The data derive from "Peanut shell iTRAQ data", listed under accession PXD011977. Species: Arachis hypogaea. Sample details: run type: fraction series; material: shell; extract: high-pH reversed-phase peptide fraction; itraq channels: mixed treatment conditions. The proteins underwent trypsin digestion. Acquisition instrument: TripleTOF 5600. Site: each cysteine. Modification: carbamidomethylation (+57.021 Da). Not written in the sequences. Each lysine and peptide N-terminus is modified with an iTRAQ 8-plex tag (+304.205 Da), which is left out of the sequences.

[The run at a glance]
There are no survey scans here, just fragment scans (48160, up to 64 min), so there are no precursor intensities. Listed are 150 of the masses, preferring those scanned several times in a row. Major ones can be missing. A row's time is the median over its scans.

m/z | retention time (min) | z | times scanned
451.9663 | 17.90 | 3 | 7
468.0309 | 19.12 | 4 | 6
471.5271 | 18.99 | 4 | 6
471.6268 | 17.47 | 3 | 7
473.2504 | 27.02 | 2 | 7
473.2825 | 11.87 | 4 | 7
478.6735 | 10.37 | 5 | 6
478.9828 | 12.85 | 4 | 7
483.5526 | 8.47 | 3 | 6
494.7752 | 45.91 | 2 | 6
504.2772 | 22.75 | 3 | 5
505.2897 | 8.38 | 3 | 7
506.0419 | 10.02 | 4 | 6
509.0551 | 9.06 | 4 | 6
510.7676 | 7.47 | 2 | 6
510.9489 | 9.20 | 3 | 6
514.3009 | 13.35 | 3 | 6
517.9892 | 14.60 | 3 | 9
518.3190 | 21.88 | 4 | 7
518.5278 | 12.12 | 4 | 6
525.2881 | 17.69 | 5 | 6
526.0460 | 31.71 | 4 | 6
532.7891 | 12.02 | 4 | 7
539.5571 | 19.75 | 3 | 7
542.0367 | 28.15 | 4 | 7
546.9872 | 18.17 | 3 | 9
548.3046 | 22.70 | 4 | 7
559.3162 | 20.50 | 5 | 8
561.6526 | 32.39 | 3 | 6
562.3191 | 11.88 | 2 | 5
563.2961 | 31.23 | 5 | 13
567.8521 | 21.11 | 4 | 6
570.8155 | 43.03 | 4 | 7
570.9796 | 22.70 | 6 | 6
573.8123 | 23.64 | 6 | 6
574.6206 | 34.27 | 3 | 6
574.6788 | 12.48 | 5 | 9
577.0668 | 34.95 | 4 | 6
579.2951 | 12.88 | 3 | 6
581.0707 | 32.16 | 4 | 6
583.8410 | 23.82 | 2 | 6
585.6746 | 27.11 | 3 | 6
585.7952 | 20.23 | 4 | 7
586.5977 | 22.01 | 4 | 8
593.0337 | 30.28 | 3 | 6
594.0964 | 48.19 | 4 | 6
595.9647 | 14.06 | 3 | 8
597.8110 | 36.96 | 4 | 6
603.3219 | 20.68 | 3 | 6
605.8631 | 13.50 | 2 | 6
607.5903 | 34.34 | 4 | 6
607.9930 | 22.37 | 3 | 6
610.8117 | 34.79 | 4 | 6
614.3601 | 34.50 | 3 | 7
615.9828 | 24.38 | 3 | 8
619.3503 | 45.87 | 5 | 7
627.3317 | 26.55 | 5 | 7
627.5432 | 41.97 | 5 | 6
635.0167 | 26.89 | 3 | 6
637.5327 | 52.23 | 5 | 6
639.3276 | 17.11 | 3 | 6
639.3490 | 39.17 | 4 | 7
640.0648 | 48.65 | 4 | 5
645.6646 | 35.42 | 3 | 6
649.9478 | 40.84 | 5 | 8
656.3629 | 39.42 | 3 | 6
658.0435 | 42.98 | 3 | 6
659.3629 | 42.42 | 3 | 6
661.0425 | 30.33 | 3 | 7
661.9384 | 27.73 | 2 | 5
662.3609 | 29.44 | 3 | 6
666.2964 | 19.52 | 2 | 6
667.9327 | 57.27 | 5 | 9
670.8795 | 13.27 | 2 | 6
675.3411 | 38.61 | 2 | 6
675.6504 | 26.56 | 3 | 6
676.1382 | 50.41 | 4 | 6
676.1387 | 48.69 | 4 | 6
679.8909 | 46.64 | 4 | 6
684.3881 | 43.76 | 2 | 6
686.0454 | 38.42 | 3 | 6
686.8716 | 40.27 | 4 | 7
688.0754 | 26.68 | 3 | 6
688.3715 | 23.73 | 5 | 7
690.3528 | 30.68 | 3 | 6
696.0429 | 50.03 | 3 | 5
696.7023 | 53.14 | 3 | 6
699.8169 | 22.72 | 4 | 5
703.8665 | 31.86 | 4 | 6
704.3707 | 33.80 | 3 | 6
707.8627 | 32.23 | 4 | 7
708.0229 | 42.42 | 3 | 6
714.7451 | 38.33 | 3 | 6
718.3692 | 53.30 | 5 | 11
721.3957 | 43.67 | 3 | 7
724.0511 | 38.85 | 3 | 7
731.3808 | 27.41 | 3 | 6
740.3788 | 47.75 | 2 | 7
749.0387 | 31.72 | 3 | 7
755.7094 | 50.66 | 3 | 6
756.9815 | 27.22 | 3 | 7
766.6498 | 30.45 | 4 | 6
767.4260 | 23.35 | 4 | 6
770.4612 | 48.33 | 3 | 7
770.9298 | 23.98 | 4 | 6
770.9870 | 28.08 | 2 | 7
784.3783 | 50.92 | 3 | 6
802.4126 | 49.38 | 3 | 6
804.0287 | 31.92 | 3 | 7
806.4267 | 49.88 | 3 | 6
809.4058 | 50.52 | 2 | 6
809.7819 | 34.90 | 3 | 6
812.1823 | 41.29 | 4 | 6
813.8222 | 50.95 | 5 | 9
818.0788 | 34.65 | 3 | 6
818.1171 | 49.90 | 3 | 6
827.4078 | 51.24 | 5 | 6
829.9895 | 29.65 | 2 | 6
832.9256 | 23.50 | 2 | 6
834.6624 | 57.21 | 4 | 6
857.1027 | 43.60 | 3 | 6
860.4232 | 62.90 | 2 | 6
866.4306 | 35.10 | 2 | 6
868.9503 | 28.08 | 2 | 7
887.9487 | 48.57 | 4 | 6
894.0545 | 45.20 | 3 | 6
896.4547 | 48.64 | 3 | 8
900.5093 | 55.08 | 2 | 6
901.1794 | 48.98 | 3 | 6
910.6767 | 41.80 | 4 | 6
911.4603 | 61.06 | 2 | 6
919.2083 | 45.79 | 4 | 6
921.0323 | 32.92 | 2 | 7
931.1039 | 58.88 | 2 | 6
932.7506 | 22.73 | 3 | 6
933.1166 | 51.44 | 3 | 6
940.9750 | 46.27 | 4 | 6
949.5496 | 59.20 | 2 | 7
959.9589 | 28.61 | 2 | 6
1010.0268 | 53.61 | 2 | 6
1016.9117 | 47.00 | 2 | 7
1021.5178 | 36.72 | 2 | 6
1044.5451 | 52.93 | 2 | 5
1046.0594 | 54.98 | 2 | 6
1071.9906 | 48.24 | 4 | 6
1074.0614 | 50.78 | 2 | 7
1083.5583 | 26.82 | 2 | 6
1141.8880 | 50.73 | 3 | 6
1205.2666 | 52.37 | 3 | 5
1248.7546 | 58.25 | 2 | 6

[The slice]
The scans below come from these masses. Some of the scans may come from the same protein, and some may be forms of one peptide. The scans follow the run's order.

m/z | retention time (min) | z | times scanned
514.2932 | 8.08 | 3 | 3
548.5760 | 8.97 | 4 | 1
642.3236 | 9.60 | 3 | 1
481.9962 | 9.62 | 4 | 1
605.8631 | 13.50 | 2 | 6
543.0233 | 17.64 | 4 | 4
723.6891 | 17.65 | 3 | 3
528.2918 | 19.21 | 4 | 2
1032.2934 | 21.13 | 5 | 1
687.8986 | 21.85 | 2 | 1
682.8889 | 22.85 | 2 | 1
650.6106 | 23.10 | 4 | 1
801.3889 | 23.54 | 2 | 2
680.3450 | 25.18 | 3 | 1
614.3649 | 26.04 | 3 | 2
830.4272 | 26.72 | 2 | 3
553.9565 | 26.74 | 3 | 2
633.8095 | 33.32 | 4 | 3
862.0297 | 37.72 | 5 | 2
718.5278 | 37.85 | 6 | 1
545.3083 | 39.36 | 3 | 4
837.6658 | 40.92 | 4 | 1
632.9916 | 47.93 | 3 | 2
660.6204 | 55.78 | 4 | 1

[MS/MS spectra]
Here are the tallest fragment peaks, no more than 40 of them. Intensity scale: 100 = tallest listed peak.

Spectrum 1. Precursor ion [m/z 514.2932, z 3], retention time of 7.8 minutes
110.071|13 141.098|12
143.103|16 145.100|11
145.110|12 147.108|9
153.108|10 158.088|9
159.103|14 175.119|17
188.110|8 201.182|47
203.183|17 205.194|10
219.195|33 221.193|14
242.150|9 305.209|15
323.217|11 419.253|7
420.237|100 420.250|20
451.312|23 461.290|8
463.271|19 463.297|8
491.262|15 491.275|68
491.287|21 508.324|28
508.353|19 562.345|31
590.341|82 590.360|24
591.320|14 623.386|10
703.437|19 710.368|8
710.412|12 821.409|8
Proposed sequence: DAVIQSDGK 0.99
Ions assigned:
420.237 → b1+
590.341 → b3+
491.275 → b2+
562.345 → a3+
451.312 → y1+
463.271 → a2+
703.437 → b4+
305.209 → cleaved tag
710.412 → y4+
242.150 → internal IQ

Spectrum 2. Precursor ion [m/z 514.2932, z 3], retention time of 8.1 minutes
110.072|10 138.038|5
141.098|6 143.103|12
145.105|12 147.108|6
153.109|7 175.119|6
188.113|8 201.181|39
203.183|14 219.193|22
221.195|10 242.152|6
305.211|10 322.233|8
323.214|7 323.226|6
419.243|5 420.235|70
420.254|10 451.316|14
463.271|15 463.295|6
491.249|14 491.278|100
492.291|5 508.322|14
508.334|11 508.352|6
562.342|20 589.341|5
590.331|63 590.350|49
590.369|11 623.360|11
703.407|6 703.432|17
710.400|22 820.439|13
Same precursor as scan 1 and at about the same time. Recurring here: that scan's b1+, b2+, b3+, b4+, y1+ and y4+.
Proposed sequence: DAVIQSDGK 0.99
Ions assigned:
491.278 → b2+
420.235 → b1+
590.350 → b3+
710.400 → y4+
562.342 → a3+
703.432 → b4+
451.316 → y1+
820.439 → y5-H2O+
623.360 → y3+
508.334 → y2+
305.211 → cleaved tag
242.152 → internal IQ

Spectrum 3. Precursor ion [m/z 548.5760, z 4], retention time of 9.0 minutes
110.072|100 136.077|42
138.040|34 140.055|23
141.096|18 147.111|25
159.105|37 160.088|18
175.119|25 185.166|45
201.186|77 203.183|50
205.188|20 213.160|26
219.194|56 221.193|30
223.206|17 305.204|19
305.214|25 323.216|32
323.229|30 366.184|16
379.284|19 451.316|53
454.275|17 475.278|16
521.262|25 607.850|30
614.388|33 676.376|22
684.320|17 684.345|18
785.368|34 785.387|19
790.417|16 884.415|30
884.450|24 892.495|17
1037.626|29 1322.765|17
Proposed sequence: unassigned

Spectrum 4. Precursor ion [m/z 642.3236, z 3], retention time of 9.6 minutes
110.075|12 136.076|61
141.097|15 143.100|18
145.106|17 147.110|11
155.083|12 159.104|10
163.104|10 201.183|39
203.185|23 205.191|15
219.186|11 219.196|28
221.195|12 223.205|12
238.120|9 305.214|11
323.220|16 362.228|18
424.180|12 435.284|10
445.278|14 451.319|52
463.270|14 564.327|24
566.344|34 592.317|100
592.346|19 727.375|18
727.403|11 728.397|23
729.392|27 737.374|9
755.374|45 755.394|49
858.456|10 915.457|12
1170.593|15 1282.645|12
Proposed sequence: GTEYPGTGEYDK 0.99
Ions assigned:
592.317 → b3+
136.076 → imm Y
451.319 → y1+
755.394 → b4+
566.344 → y2+
564.327 → a3+
362.228 → b1+
1170.593 → y8+
445.278 → b2-H2O+
915.457 → y5+
155.083 → internal PG
305.214 → cleaved tag
858.456 → y4+
435.284 → a2+
737.374 → b4-H2O+

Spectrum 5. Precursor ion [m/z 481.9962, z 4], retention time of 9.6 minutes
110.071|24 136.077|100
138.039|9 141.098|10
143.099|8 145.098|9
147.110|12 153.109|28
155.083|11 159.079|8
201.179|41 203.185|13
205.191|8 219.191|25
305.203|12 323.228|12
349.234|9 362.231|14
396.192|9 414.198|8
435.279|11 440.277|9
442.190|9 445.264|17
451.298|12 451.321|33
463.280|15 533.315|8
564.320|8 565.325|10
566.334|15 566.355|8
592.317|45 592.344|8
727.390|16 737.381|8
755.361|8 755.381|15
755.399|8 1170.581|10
The same neutral mass as scan 4, at another charge and at about the same time. Recurring here: scan 4's b1+, b3+, b4+, y1+, y2+ and y8+.
Proposed sequence: GTEYPGTGEYDK 0.99
Ions assigned:
136.077 → imm Y
592.317 → b3+
451.321 → y1+
445.264 → b2-H2O+
727.390 → a4+
566.334 → y2+
755.381 → b4+
463.280 → b2+
362.231 → b1+
435.279 → a2+
1170.581 → y8+
442.190 → internal PGTGE
737.381 → b4-H2O+
564.320 → a3+

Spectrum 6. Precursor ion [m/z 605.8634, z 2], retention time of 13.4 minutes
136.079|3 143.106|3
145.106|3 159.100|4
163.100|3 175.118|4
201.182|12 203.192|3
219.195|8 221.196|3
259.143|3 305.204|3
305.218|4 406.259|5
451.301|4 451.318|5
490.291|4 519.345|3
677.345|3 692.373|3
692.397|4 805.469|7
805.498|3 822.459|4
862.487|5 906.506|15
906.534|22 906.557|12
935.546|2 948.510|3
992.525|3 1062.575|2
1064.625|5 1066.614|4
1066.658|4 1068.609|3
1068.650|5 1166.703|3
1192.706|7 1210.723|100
Proposed sequence: TLTTTLTR 0.90
Ions assigned:
1210.723 → p+
805.469 → y7+
406.259 → b1+
175.118 → y1+
490.291 → y4+
692.397 → y6+
519.345 → b2+
259.143 → y2-NH3+

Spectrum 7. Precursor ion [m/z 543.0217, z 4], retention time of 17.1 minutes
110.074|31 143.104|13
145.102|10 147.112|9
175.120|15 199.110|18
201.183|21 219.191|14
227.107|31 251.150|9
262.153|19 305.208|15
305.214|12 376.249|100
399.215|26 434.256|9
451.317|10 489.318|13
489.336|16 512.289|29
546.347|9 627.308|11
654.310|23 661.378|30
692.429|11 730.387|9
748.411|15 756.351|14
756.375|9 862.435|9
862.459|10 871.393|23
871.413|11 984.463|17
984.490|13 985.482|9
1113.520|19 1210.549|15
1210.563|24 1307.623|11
Proposed sequence: ALGDSNPPEIDEDLHSR 0.99
Ions assigned:
376.249 → b1+
110.074 → imm H
661.378 → b4+
512.289 → y4+
399.215 → y3+
1210.563 → y10+
654.310 → y11++
871.393 → y7+
262.153 → y2+
1113.520 → y9+
984.463 → y8+
489.336 → b2+
748.411 → b5+
175.120 → y1+
305.214 → cleaved tag
1307.623 → y11+
862.459 → b6+
756.375 → y6+
251.150 → internal LH
546.347 → b3+

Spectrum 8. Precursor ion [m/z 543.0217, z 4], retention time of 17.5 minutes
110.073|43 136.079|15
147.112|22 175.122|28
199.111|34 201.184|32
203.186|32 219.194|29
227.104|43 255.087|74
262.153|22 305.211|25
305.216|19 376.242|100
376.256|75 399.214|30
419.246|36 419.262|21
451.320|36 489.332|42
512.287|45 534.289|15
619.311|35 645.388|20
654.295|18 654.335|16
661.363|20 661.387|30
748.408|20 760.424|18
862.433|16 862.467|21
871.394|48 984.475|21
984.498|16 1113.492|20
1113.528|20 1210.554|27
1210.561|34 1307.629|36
Same precursor as scan 7 and at about the same time. The peaks in common include that scan's y2+, y3+, y4+, y7+, y8+, y9+, y10+ and y11+.
Proposed sequence: ALGDSNPPEIDEDLHSR 0.99
Ions assigned:
376.256 → b1+
871.394 → y7+
512.287 → y4+
110.073 → imm H
227.104 → internal PE
489.332 → b2+
1307.629 → y11+
1210.561 → y10+
199.111 → internal PE-CO
399.214 → y3+
661.387 → b4+
175.122 → y1+
262.153 → y2+
984.475 → y8+
862.467 → b6+
1113.528 → y9+
748.408 → b5+
305.216 → cleaved tag

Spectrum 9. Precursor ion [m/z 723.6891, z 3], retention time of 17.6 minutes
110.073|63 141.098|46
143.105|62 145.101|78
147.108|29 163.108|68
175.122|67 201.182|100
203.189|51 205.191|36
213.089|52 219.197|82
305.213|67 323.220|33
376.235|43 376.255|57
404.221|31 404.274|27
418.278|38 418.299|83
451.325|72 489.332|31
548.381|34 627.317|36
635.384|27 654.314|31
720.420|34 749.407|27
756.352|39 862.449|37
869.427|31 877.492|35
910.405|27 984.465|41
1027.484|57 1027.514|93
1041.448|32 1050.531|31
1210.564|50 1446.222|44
The same neutral mass as scan 7, in a different charge state. The peaks in common include scan 7's b1+, b2+, b6+, y1+, y8+, y10+ and y11++.
Proposed sequence: ALGDSNPPEIDEDLHSR 0.99
Ions assigned:
175.122 → y1+
305.213 → cleaved tag
110.073 → imm H
376.255 → b1+
1210.564 → y10+
984.465 → y8+
756.352 → y6+
862.449 → b6+
627.317 → y5+
489.332 → b2+
654.314 → y11++

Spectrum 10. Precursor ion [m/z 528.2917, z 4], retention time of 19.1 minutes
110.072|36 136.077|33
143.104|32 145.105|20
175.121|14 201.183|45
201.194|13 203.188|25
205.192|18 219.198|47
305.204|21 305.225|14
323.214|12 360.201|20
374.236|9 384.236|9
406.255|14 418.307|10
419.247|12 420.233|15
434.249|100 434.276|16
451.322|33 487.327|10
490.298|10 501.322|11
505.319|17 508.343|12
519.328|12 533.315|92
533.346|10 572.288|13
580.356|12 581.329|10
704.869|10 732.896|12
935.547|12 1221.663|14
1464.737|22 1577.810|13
Proposed sequence: EVLGDAENLREEK 0.99
Ions assigned:
434.249 → b1+
533.315 → b2+
451.322 → y1+
1464.737 → y10+
505.319 → a2+
1221.663 → y7+
406.255 → a1+
1577.810 → y11+
580.356 → y2+
732.896 → y10++

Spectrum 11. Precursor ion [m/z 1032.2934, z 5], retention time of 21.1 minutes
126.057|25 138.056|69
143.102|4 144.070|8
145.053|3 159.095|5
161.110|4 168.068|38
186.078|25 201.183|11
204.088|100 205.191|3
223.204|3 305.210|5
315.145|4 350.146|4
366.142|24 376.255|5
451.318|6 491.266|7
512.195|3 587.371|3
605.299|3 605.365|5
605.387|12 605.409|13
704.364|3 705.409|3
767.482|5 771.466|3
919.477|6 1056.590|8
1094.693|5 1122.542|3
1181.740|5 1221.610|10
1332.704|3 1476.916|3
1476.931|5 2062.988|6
Proposed sequence: unassigned

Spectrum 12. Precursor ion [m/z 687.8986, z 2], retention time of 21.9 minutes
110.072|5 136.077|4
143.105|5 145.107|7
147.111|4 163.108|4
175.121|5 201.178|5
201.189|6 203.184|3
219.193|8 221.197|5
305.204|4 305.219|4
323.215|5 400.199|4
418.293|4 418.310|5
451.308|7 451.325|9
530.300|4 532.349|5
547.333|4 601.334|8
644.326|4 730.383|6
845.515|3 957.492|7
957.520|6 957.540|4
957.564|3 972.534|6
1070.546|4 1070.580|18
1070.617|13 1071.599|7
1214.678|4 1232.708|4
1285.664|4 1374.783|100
Proposed sequence: LNIEALQNR 0.90
Ions assigned:
601.334 → y5+
957.520 → y8+
730.383 → y6+
532.349 → b2+
175.121 → y1+
418.293 → b1+
400.199 → y3-NH3+
530.300 → y4+
845.515 → b5+

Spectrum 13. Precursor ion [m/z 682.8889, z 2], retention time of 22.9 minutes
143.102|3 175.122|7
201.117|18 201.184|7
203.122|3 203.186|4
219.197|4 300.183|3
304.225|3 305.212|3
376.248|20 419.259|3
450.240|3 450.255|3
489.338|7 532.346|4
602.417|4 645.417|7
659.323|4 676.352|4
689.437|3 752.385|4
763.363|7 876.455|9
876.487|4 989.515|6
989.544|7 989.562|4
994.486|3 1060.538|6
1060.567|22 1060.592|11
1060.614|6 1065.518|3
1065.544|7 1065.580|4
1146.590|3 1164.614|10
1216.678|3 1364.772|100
Proposed sequence: AILSPEQFR 0.99
Ions assigned:
1364.772 → p+
376.248 → b1+
876.455 → y7+
175.122 → y1+
989.544 → y8+
489.338 → b2+
763.363 → y6+
676.352 → y5+
602.417 → b3+
659.323 → y5-NH3+
689.437 → b4+
305.212 → cleaved tag
450.240 → y3+

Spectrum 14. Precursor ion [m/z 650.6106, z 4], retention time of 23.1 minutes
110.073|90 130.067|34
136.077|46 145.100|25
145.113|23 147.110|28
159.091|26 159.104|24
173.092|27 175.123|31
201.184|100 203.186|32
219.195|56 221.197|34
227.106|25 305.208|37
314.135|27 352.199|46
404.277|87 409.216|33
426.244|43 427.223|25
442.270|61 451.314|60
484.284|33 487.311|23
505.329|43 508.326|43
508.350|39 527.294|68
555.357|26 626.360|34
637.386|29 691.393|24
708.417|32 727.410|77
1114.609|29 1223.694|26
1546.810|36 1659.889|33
Proposed sequence: HLQGVQFHPESIITAEGK 0.90
Ions assigned:
110.073 → imm H
442.270 → b1+
451.314 → y1+
1546.810 → b11-H2O+
626.360 → b8++
484.284 → b6++
1659.889 → b12-H2O+
708.417 → y4+
1114.609 → b7+
637.386 → y3+
314.135 → internal PES
555.357 → b2+
691.393 → y4-NH3+

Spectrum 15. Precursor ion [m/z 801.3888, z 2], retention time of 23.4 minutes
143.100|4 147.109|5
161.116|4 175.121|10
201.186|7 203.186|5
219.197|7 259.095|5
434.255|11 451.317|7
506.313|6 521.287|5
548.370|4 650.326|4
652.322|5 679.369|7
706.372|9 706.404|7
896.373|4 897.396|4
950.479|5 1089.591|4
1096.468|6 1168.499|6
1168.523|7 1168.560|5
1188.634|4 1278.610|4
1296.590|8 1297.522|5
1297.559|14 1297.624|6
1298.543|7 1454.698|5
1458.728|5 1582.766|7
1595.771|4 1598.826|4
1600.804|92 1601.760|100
Proposed sequence: ESMEDAEFALR 0.90
Ions assigned:
434.255 → b1+
175.121 → y1+
1296.590 → b9-H2O+
1168.523 → y10+
506.313 → y4+
1096.468 → b7+
652.322 → b3+
521.287 → b2+

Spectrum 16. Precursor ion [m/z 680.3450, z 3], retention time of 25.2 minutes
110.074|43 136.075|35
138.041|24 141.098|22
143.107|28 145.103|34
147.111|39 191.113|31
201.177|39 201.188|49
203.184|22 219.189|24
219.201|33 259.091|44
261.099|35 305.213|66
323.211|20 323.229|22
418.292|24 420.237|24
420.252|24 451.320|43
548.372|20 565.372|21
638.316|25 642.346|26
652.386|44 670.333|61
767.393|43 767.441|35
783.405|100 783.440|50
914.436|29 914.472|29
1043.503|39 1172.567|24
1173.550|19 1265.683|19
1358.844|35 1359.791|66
Proposed sequence: DSYLMEEVDSNK isolated at M+1 0.99
Ions assigned:
783.405 → b4+
305.213 → cleaved tag
670.333 → b3+
652.386 → y3+
451.320 → y1+
1043.503 → b6+
136.075 → imm Y
914.472 → b5+
642.346 → a3+
420.237 → b1+
1172.567 → b7+
565.372 → y2+

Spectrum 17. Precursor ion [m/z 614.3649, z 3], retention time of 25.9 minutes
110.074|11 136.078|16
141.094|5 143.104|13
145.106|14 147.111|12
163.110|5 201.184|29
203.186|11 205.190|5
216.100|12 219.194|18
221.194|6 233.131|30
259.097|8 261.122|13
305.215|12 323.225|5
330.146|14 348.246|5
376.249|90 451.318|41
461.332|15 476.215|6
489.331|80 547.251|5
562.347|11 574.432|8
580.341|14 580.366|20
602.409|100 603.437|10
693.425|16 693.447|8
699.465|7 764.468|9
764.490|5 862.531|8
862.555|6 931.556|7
Proposed sequence: AILPYSQALEK 0.99
Ions assigned:
602.409 → b3+
376.249 → b1+
489.331 → b2+
451.318 → y1+
580.366 → y2+
136.078 → imm Y
461.332 → a2+
261.122 → internal PY
562.347 → y2-H2O+
862.531 → b5+
693.447 → y3+
574.432 → a3+
931.556 → b6-H2O+
699.465 → b4+
476.215 → internal PYSQ
764.490 → y4+
547.251 → internal PYSQA

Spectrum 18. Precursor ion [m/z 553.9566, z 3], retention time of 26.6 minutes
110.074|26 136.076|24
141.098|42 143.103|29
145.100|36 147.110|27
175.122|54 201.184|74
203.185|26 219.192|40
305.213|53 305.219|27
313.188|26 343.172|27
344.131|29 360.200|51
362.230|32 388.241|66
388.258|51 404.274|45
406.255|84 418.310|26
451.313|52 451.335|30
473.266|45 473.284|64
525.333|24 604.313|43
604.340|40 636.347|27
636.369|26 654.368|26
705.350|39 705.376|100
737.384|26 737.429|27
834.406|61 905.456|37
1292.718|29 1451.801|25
Proposed sequence: TFTTAETMLNAR 0.99
Ions assigned:
705.376 → y6+
406.255 → b1+
473.284 → y4+
834.406 → y7+
175.122 → y1+
305.213 → cleaved tag
360.200 → y3+
604.313 → y5+
905.456 → y8+
343.172 → y3-NH3+
636.369 → b3-H2O+
654.368 → b3+
525.333 → a2+

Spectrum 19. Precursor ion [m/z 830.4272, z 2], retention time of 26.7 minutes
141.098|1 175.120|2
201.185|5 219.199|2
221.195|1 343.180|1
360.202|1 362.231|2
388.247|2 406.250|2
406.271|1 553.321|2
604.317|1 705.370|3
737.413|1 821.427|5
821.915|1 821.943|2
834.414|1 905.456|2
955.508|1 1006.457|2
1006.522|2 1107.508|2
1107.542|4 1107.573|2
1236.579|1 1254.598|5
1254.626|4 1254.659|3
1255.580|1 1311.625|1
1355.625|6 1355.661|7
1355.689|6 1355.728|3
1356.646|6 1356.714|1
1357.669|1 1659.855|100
Same neutral mass as scan 18, at another charge and at about the same time. The peaks in common include scan 18's y1+, y3+, y5+, y6+, y7+ and y8+.
Proposed sequence: TFTTAETMLNAR 0.99
Ions assigned:
821.427 → p-H2O++
1107.542 → y10+
1254.626 → y11+
705.370 → y6+
175.120 → y1+
905.456 → y8+
553.321 → b2+
821.915 → p-NH3++
834.414 → y7+
955.508 → b6+
737.413 → b4-H2O+
360.202 → y3+
604.317 → y5+

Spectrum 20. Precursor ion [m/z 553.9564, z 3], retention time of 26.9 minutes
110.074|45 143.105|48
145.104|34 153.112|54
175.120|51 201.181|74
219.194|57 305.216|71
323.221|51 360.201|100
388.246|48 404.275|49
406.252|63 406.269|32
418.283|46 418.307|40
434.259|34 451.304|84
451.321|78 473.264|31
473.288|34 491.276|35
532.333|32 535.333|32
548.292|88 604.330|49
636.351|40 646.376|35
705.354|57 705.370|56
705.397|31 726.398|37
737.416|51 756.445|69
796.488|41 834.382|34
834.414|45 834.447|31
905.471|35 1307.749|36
Same precursor as scan 18 and at about the same time. The peaks in common include scan 18's y1+, y3+, y4+, y6+, y7+ and y8+.
Proposed sequence: TFTTAETMLNAR 0.99
Ions assigned:
360.201 → y3+
548.292 → p-NH3+++
305.216 → cleaved tag
705.370 → y6+
175.120 → y1+
737.416 → b4-H2O+
604.330 → y5+
834.414 → y7+
905.471 → y8+
473.288 → y4+
406.269 → b1+

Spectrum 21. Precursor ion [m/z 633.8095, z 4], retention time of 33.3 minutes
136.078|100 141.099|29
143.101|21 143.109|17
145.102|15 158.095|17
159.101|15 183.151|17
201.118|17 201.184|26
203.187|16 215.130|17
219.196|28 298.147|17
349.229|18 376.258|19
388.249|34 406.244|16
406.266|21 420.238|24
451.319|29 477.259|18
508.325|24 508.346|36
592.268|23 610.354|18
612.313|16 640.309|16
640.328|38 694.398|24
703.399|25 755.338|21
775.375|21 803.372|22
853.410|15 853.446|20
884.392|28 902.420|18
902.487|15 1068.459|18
Proposed sequence: TPAEVNAYLSNPSEYTNAMR 0.90
Ions assigned:
136.078 → imm Y
884.392 → y7+
703.399 → b4+
406.266 → b1+
755.338 → y6+
1068.459 → y9+
158.095 → y1-NH3+

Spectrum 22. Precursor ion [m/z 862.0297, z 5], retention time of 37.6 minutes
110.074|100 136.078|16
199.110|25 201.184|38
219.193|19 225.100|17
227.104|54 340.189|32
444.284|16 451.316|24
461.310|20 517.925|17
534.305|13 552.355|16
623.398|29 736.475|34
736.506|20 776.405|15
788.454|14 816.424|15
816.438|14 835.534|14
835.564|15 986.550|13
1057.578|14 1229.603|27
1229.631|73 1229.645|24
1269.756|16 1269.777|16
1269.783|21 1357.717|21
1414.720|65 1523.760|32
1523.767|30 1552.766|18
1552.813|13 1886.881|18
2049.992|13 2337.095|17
Proposed sequence: RPEEIGAGDQGHMFGYATDETPELMPLSHVLATK 0.99
Ions assigned:
110.074 → imm H
1414.720 → b11+
736.475 → y4+
623.398 → y3+
1229.645 → b9+
451.316 → y1+
1357.717 → b10+
1269.783 → y9+
461.310 → b1+
1886.881 → b15+
2337.095 → b19+
517.925 → b12+++
136.078 → imm Y
552.355 → y2+
776.405 → b12++
835.564 → y5+
788.454 → a4+
816.438 → b4+
1057.578 → b7+
986.550 → b6+
2049.992 → b16+

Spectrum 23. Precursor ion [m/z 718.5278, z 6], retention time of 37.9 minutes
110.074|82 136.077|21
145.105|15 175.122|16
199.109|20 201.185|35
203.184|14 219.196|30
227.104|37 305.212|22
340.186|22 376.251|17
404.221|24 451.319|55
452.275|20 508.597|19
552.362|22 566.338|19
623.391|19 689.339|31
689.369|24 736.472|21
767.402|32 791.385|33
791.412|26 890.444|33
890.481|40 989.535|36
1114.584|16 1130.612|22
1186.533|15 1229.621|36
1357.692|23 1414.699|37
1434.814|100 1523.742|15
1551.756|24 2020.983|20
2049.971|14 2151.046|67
Same neutral mass as scan 22, in a different charge state and at about the same time. Recurring here: scan 22's b9+, b10+, b11+, b16+, y1+, y2+, y3+ and y4+.
Proposed sequence: RPEEIGAGDQGHMFGYATDETPELMPLSHVLATK 0.60
Ions assigned:
110.074 → imm H
451.319 → y1+
1414.699 → b11+
1229.621 → b9+
767.402 → b12-H2O++
1551.756 → b12+
1357.692 → b10+
552.362 → y2+
136.077 → imm Y
736.472 → y4+
623.391 → y3+
1114.584 → b8+
2049.971 → b16+

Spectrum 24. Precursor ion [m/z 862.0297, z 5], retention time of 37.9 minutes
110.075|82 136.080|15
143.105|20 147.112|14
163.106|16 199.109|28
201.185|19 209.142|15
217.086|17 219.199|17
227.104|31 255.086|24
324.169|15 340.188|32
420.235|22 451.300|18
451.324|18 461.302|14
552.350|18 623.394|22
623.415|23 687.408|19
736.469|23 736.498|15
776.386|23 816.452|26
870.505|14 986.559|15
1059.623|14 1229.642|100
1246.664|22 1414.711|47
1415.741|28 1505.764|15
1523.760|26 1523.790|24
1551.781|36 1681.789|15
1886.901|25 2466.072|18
The same precursor as scan 22 and at about the same time. Shared peaks include scan 22's b4+, b6+, b9+, b11+, b15+, y1+ and y3+.
Proposed sequence: RPEEIGAGDQGHMFGYATDETPELMPLSHVLATK 0.90
Ions assigned:
1229.642 → b9+
1414.711 → b11+
1551.781 → b12+
340.188 → internal PEL
816.452 → b4+
1886.901 → b15+
1523.790 → a12+
776.386 → b12++
623.394 → y3+
687.408 → b3+
451.324 → y1+
736.498 → y4+
986.559 → b6+
870.505 → y13++

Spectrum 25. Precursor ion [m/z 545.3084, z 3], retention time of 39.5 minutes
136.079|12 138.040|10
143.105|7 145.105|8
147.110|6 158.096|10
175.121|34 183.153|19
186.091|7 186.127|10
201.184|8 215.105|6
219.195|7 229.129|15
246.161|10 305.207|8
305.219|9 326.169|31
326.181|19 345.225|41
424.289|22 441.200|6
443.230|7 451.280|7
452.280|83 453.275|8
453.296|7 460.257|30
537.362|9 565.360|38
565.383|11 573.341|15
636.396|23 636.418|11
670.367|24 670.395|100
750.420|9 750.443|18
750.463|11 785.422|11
Proposed sequence: FLANVDPIDVAR 0.99
Ions assigned:
670.395 → y6+
452.280 → b1+
345.225 → y3+
565.360 → b2+
175.121 → y1+
460.257 → y4+
636.396 → b3+
424.289 → a1+
750.443 → b4+
573.341 → y5+
229.129 → y2-NH3+
785.422 → y7+
158.096 → y1-NH3+
537.362 → a2+
443.230 → y4-NH3+
441.200 → internal DPID
215.105 → internal VD

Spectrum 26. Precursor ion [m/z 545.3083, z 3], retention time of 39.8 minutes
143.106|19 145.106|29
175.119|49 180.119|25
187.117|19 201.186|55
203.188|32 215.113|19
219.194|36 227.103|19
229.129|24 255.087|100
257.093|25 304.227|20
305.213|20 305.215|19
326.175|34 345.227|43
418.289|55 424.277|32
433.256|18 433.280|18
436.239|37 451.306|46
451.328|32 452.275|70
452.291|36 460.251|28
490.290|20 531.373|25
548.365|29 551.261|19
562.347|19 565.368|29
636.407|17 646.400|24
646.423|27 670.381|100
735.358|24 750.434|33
The same precursor as scan 25 and at about the same time. Shared peaks include that scan's b1+, b2+, b3+, b4+, y1+, y3+, y4+ and y6+.
Proposed sequence: FLANVDPIDVAR 0.99
Ions assigned:
670.381 → y6+
452.275 → b1+
175.119 → y1+
345.227 → y3+
750.434 → b4+
565.368 → b2+
460.251 → y4+
229.129 → y2-NH3+
305.213 → cleaved tag
636.407 → b3+

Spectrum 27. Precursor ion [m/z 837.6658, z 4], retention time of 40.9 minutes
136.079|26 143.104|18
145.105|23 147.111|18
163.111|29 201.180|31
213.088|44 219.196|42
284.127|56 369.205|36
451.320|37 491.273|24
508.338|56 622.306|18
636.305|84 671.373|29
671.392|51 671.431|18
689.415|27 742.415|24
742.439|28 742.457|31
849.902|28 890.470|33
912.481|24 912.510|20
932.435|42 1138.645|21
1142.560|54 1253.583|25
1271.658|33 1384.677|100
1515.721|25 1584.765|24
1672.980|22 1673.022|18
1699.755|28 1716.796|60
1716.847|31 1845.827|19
Proposed sequence: GEVVSNHDELMSNFFAQPDALAYGK 0.99
Ions assigned:
1384.677 → b10+
636.305 → b9++
1716.796 → b13+
508.338 → y2+
1142.560 → b8+
671.392 → y3+
932.435 → b14++
451.320 → y1+
890.470 → b6+
849.902 → b13-H2O++
1699.755 → b13-NH3+
742.439 → y4+
689.415 → b4+
1253.583 → b9-H2O+
1515.721 → b11+
491.273 → b2+
1584.765 → b12-H2O+
1138.645 → y8+
1845.827 → b14-H2O+

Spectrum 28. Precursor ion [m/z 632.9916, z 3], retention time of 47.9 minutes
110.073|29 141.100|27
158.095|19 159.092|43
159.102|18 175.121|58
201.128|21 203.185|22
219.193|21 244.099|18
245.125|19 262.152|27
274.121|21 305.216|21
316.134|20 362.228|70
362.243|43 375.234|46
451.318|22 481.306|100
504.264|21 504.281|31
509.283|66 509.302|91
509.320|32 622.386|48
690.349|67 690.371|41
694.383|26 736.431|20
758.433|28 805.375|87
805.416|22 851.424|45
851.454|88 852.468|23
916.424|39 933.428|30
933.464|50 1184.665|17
Proposed sequence: GFLNDLQDWELSR 0.99
Ions assigned:
481.306 → a2+
509.302 → b2+
851.454 → b5+
805.375 → y6+
362.228 → b1+
690.349 → y5+
175.121 → y1+
622.386 → b3+
375.234 → y3+
159.092 → imm W
916.424 → y7-NH3+
504.281 → y4+
933.428 → y7+
262.152 → y2+
736.431 → b4+
158.095 → y1-NH3+
245.125 → y2-NH3+

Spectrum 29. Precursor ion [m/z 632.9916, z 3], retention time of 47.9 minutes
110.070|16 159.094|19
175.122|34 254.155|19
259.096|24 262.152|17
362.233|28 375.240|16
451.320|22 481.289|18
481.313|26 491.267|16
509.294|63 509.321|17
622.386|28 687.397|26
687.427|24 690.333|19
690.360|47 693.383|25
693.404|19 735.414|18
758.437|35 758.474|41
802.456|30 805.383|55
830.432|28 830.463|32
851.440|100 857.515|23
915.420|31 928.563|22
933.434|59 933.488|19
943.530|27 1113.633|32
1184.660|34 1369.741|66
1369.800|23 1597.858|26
Same precursor as scan 28 and at about the same time. The peaks in common include scan 28's b3+, b5+, y1+, y2+, y3+, y5+, y6+ and y7+.
Proposed sequence: GFLNDLQDWELSR 0.99
Ions assigned:
851.440 → b5+
509.294 → b2+
933.434 → y7+
805.383 → y6+
690.360 → y5+
175.122 → y1+
915.420 → y7-H2O+
622.386 → b3+
362.233 → b1+
481.313 → a2+
159.094 → imm W
262.152 → y2+
375.240 → y3+

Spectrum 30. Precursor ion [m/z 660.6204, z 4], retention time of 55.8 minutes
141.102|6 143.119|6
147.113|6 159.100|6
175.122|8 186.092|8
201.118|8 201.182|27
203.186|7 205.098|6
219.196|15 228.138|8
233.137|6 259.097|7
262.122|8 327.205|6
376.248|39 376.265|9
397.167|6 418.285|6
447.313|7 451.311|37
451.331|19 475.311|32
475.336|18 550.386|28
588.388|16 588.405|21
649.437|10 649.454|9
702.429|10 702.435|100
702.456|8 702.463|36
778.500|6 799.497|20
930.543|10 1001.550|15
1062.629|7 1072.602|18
Proposed sequence: AVLNPMAAMFGGIVGQEVVK 0.99
Ions assigned:
702.435 → b4+
376.248 → b1+
451.311 → y1+
475.311 → b2+
550.386 → y2+
588.405 → b3+
799.497 → b5+
1072.602 → b8+
930.543 → b6+
649.454 → y3+
1062.629 → y7+
205.098 → internal FG
327.205 → internal VLN
778.500 → y4+

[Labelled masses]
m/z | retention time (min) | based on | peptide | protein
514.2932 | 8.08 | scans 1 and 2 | DAVIQSDGK | Glucose-6-phosphate isomerase (A0A444X813)
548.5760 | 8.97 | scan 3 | unassigned | -
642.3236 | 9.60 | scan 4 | GTEYPGTGEYDK | a variant or close relative of Peptide-methionine (R)-S-oxide reductase (A0A445BAW2)
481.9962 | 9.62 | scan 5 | GTEYPGTGEYDK | a variant or close relative of Peptide-methionine (R)-S-oxide reductase (A0A445BAW2)
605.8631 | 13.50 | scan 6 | TLTTTLTR | E1 ubiquitin-activating enzyme (A0A445C6Y4)
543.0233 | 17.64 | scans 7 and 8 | ALGDSNPPEIDEDLHSR | E1 ubiquitin-activating enzyme (A0A445C6Y4)
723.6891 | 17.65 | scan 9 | ALGDSNPPEIDEDLHSR | E1 ubiquitin-activating enzyme (A0A445C6Y4)
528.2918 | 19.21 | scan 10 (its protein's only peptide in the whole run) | EVLGDAENLREEK | Malic enzyme (A0A444ZM03) (rests on one peptide)
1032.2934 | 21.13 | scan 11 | unassigned | -
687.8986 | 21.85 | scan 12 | LNIEALQNR | E1 ubiquitin-activating enzyme (A0A445C6Y4)
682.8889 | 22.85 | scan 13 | AILSPEQFR | Peptide-methionine (R)-S-oxide reductase (A0A445BAW2)
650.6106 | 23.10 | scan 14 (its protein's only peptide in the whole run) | HLQGVQFHPESIITAEGK | anthranilate synthase (A0A444ZST1) (rests on one peptide)
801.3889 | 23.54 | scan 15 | ESMEDAEFALR | RNA polymerase II-associated protein (A0A6B9V986)
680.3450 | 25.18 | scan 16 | DSYLMEEVDSNK isolated at M+1 | RNA polymerase II-associated protein (A0A6B9V986)
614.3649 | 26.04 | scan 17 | AILPYSQALEK | Glucose-6-phosphate isomerase (A0A444X813)
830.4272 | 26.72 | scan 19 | TFTTAETMLNAR | Glucose-6-phosphate isomerase (A0A444X813)
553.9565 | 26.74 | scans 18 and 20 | TFTTAETMLNAR | Glucose-6-phosphate isomerase (A0A444X813)
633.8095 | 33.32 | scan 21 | TPAEVNAYLSNPSEYTNAMR | E1 ubiquitin-activating enzyme (A0A445C6Y4)
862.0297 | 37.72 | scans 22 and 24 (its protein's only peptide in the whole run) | RPEEIGAGDQGHMFGYATDETPELMPLSHVLATK | S-adenosylmethionine synthase (A0A445EKE3) (rests on one peptide)
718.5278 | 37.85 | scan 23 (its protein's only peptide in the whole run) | RPEEIGAGDQGHMFGYATDETPELMPLSHVLATK (uncertain) | S-adenosylmethionine synthase (A0A445EKE3), if the peptide is right (rests on one peptide)
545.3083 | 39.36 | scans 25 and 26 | FLANVDPIDVAR | Glucose-6-phosphate isomerase (A0A444X813)
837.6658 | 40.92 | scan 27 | GEVVSNHDELMSNFFAQPDALAYGK | Glucose-6-phosphate isomerase (A0A444X813)
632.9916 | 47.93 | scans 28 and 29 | GFLNDLQDWELSR | RNA polymerase II-associated protein (A0A6B9V986)
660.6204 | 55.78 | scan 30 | AVLNPMAAMFGGIVGQEVVK | E1 ubiquitin-activating enzyme (A0A445C6Y4)

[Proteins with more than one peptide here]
- Scans 1, 2, 17, 18, 19, 20, 25, 26 and 27: 5 peptides of Glucose-6-phosphate isomerase (Ahy_B10g105390, A0A444X813). These scans cover residues 105-113, 185-196, 214-225, 339-349 and 421-445 of its 568 residues.
- Scans 4, 5 and 13: 2 peptides of Peptide-methionine (R)-S-oxide reductase (Ahy_A10g050899, A0A445BAW2) or of its close relatives.
- Scans 6, 7, 8, 9, 12, 21 and 30: 5 peptides of E1 ubiquitin-activating enzyme (Ahy_A07g032472, A0A445C6Y4). These scans cover residues 170-186, 275-282, 524-543, 673-681 and 789-808 of its 1186 residues.
- Scans 15, 16, 28 and 29: 3 peptides of RNA polymerase II-associated protein (DS421_19g651050, A0A6B9V986). These scans cover residues 25-37, 186-196 and 273-284 of its 466 residues.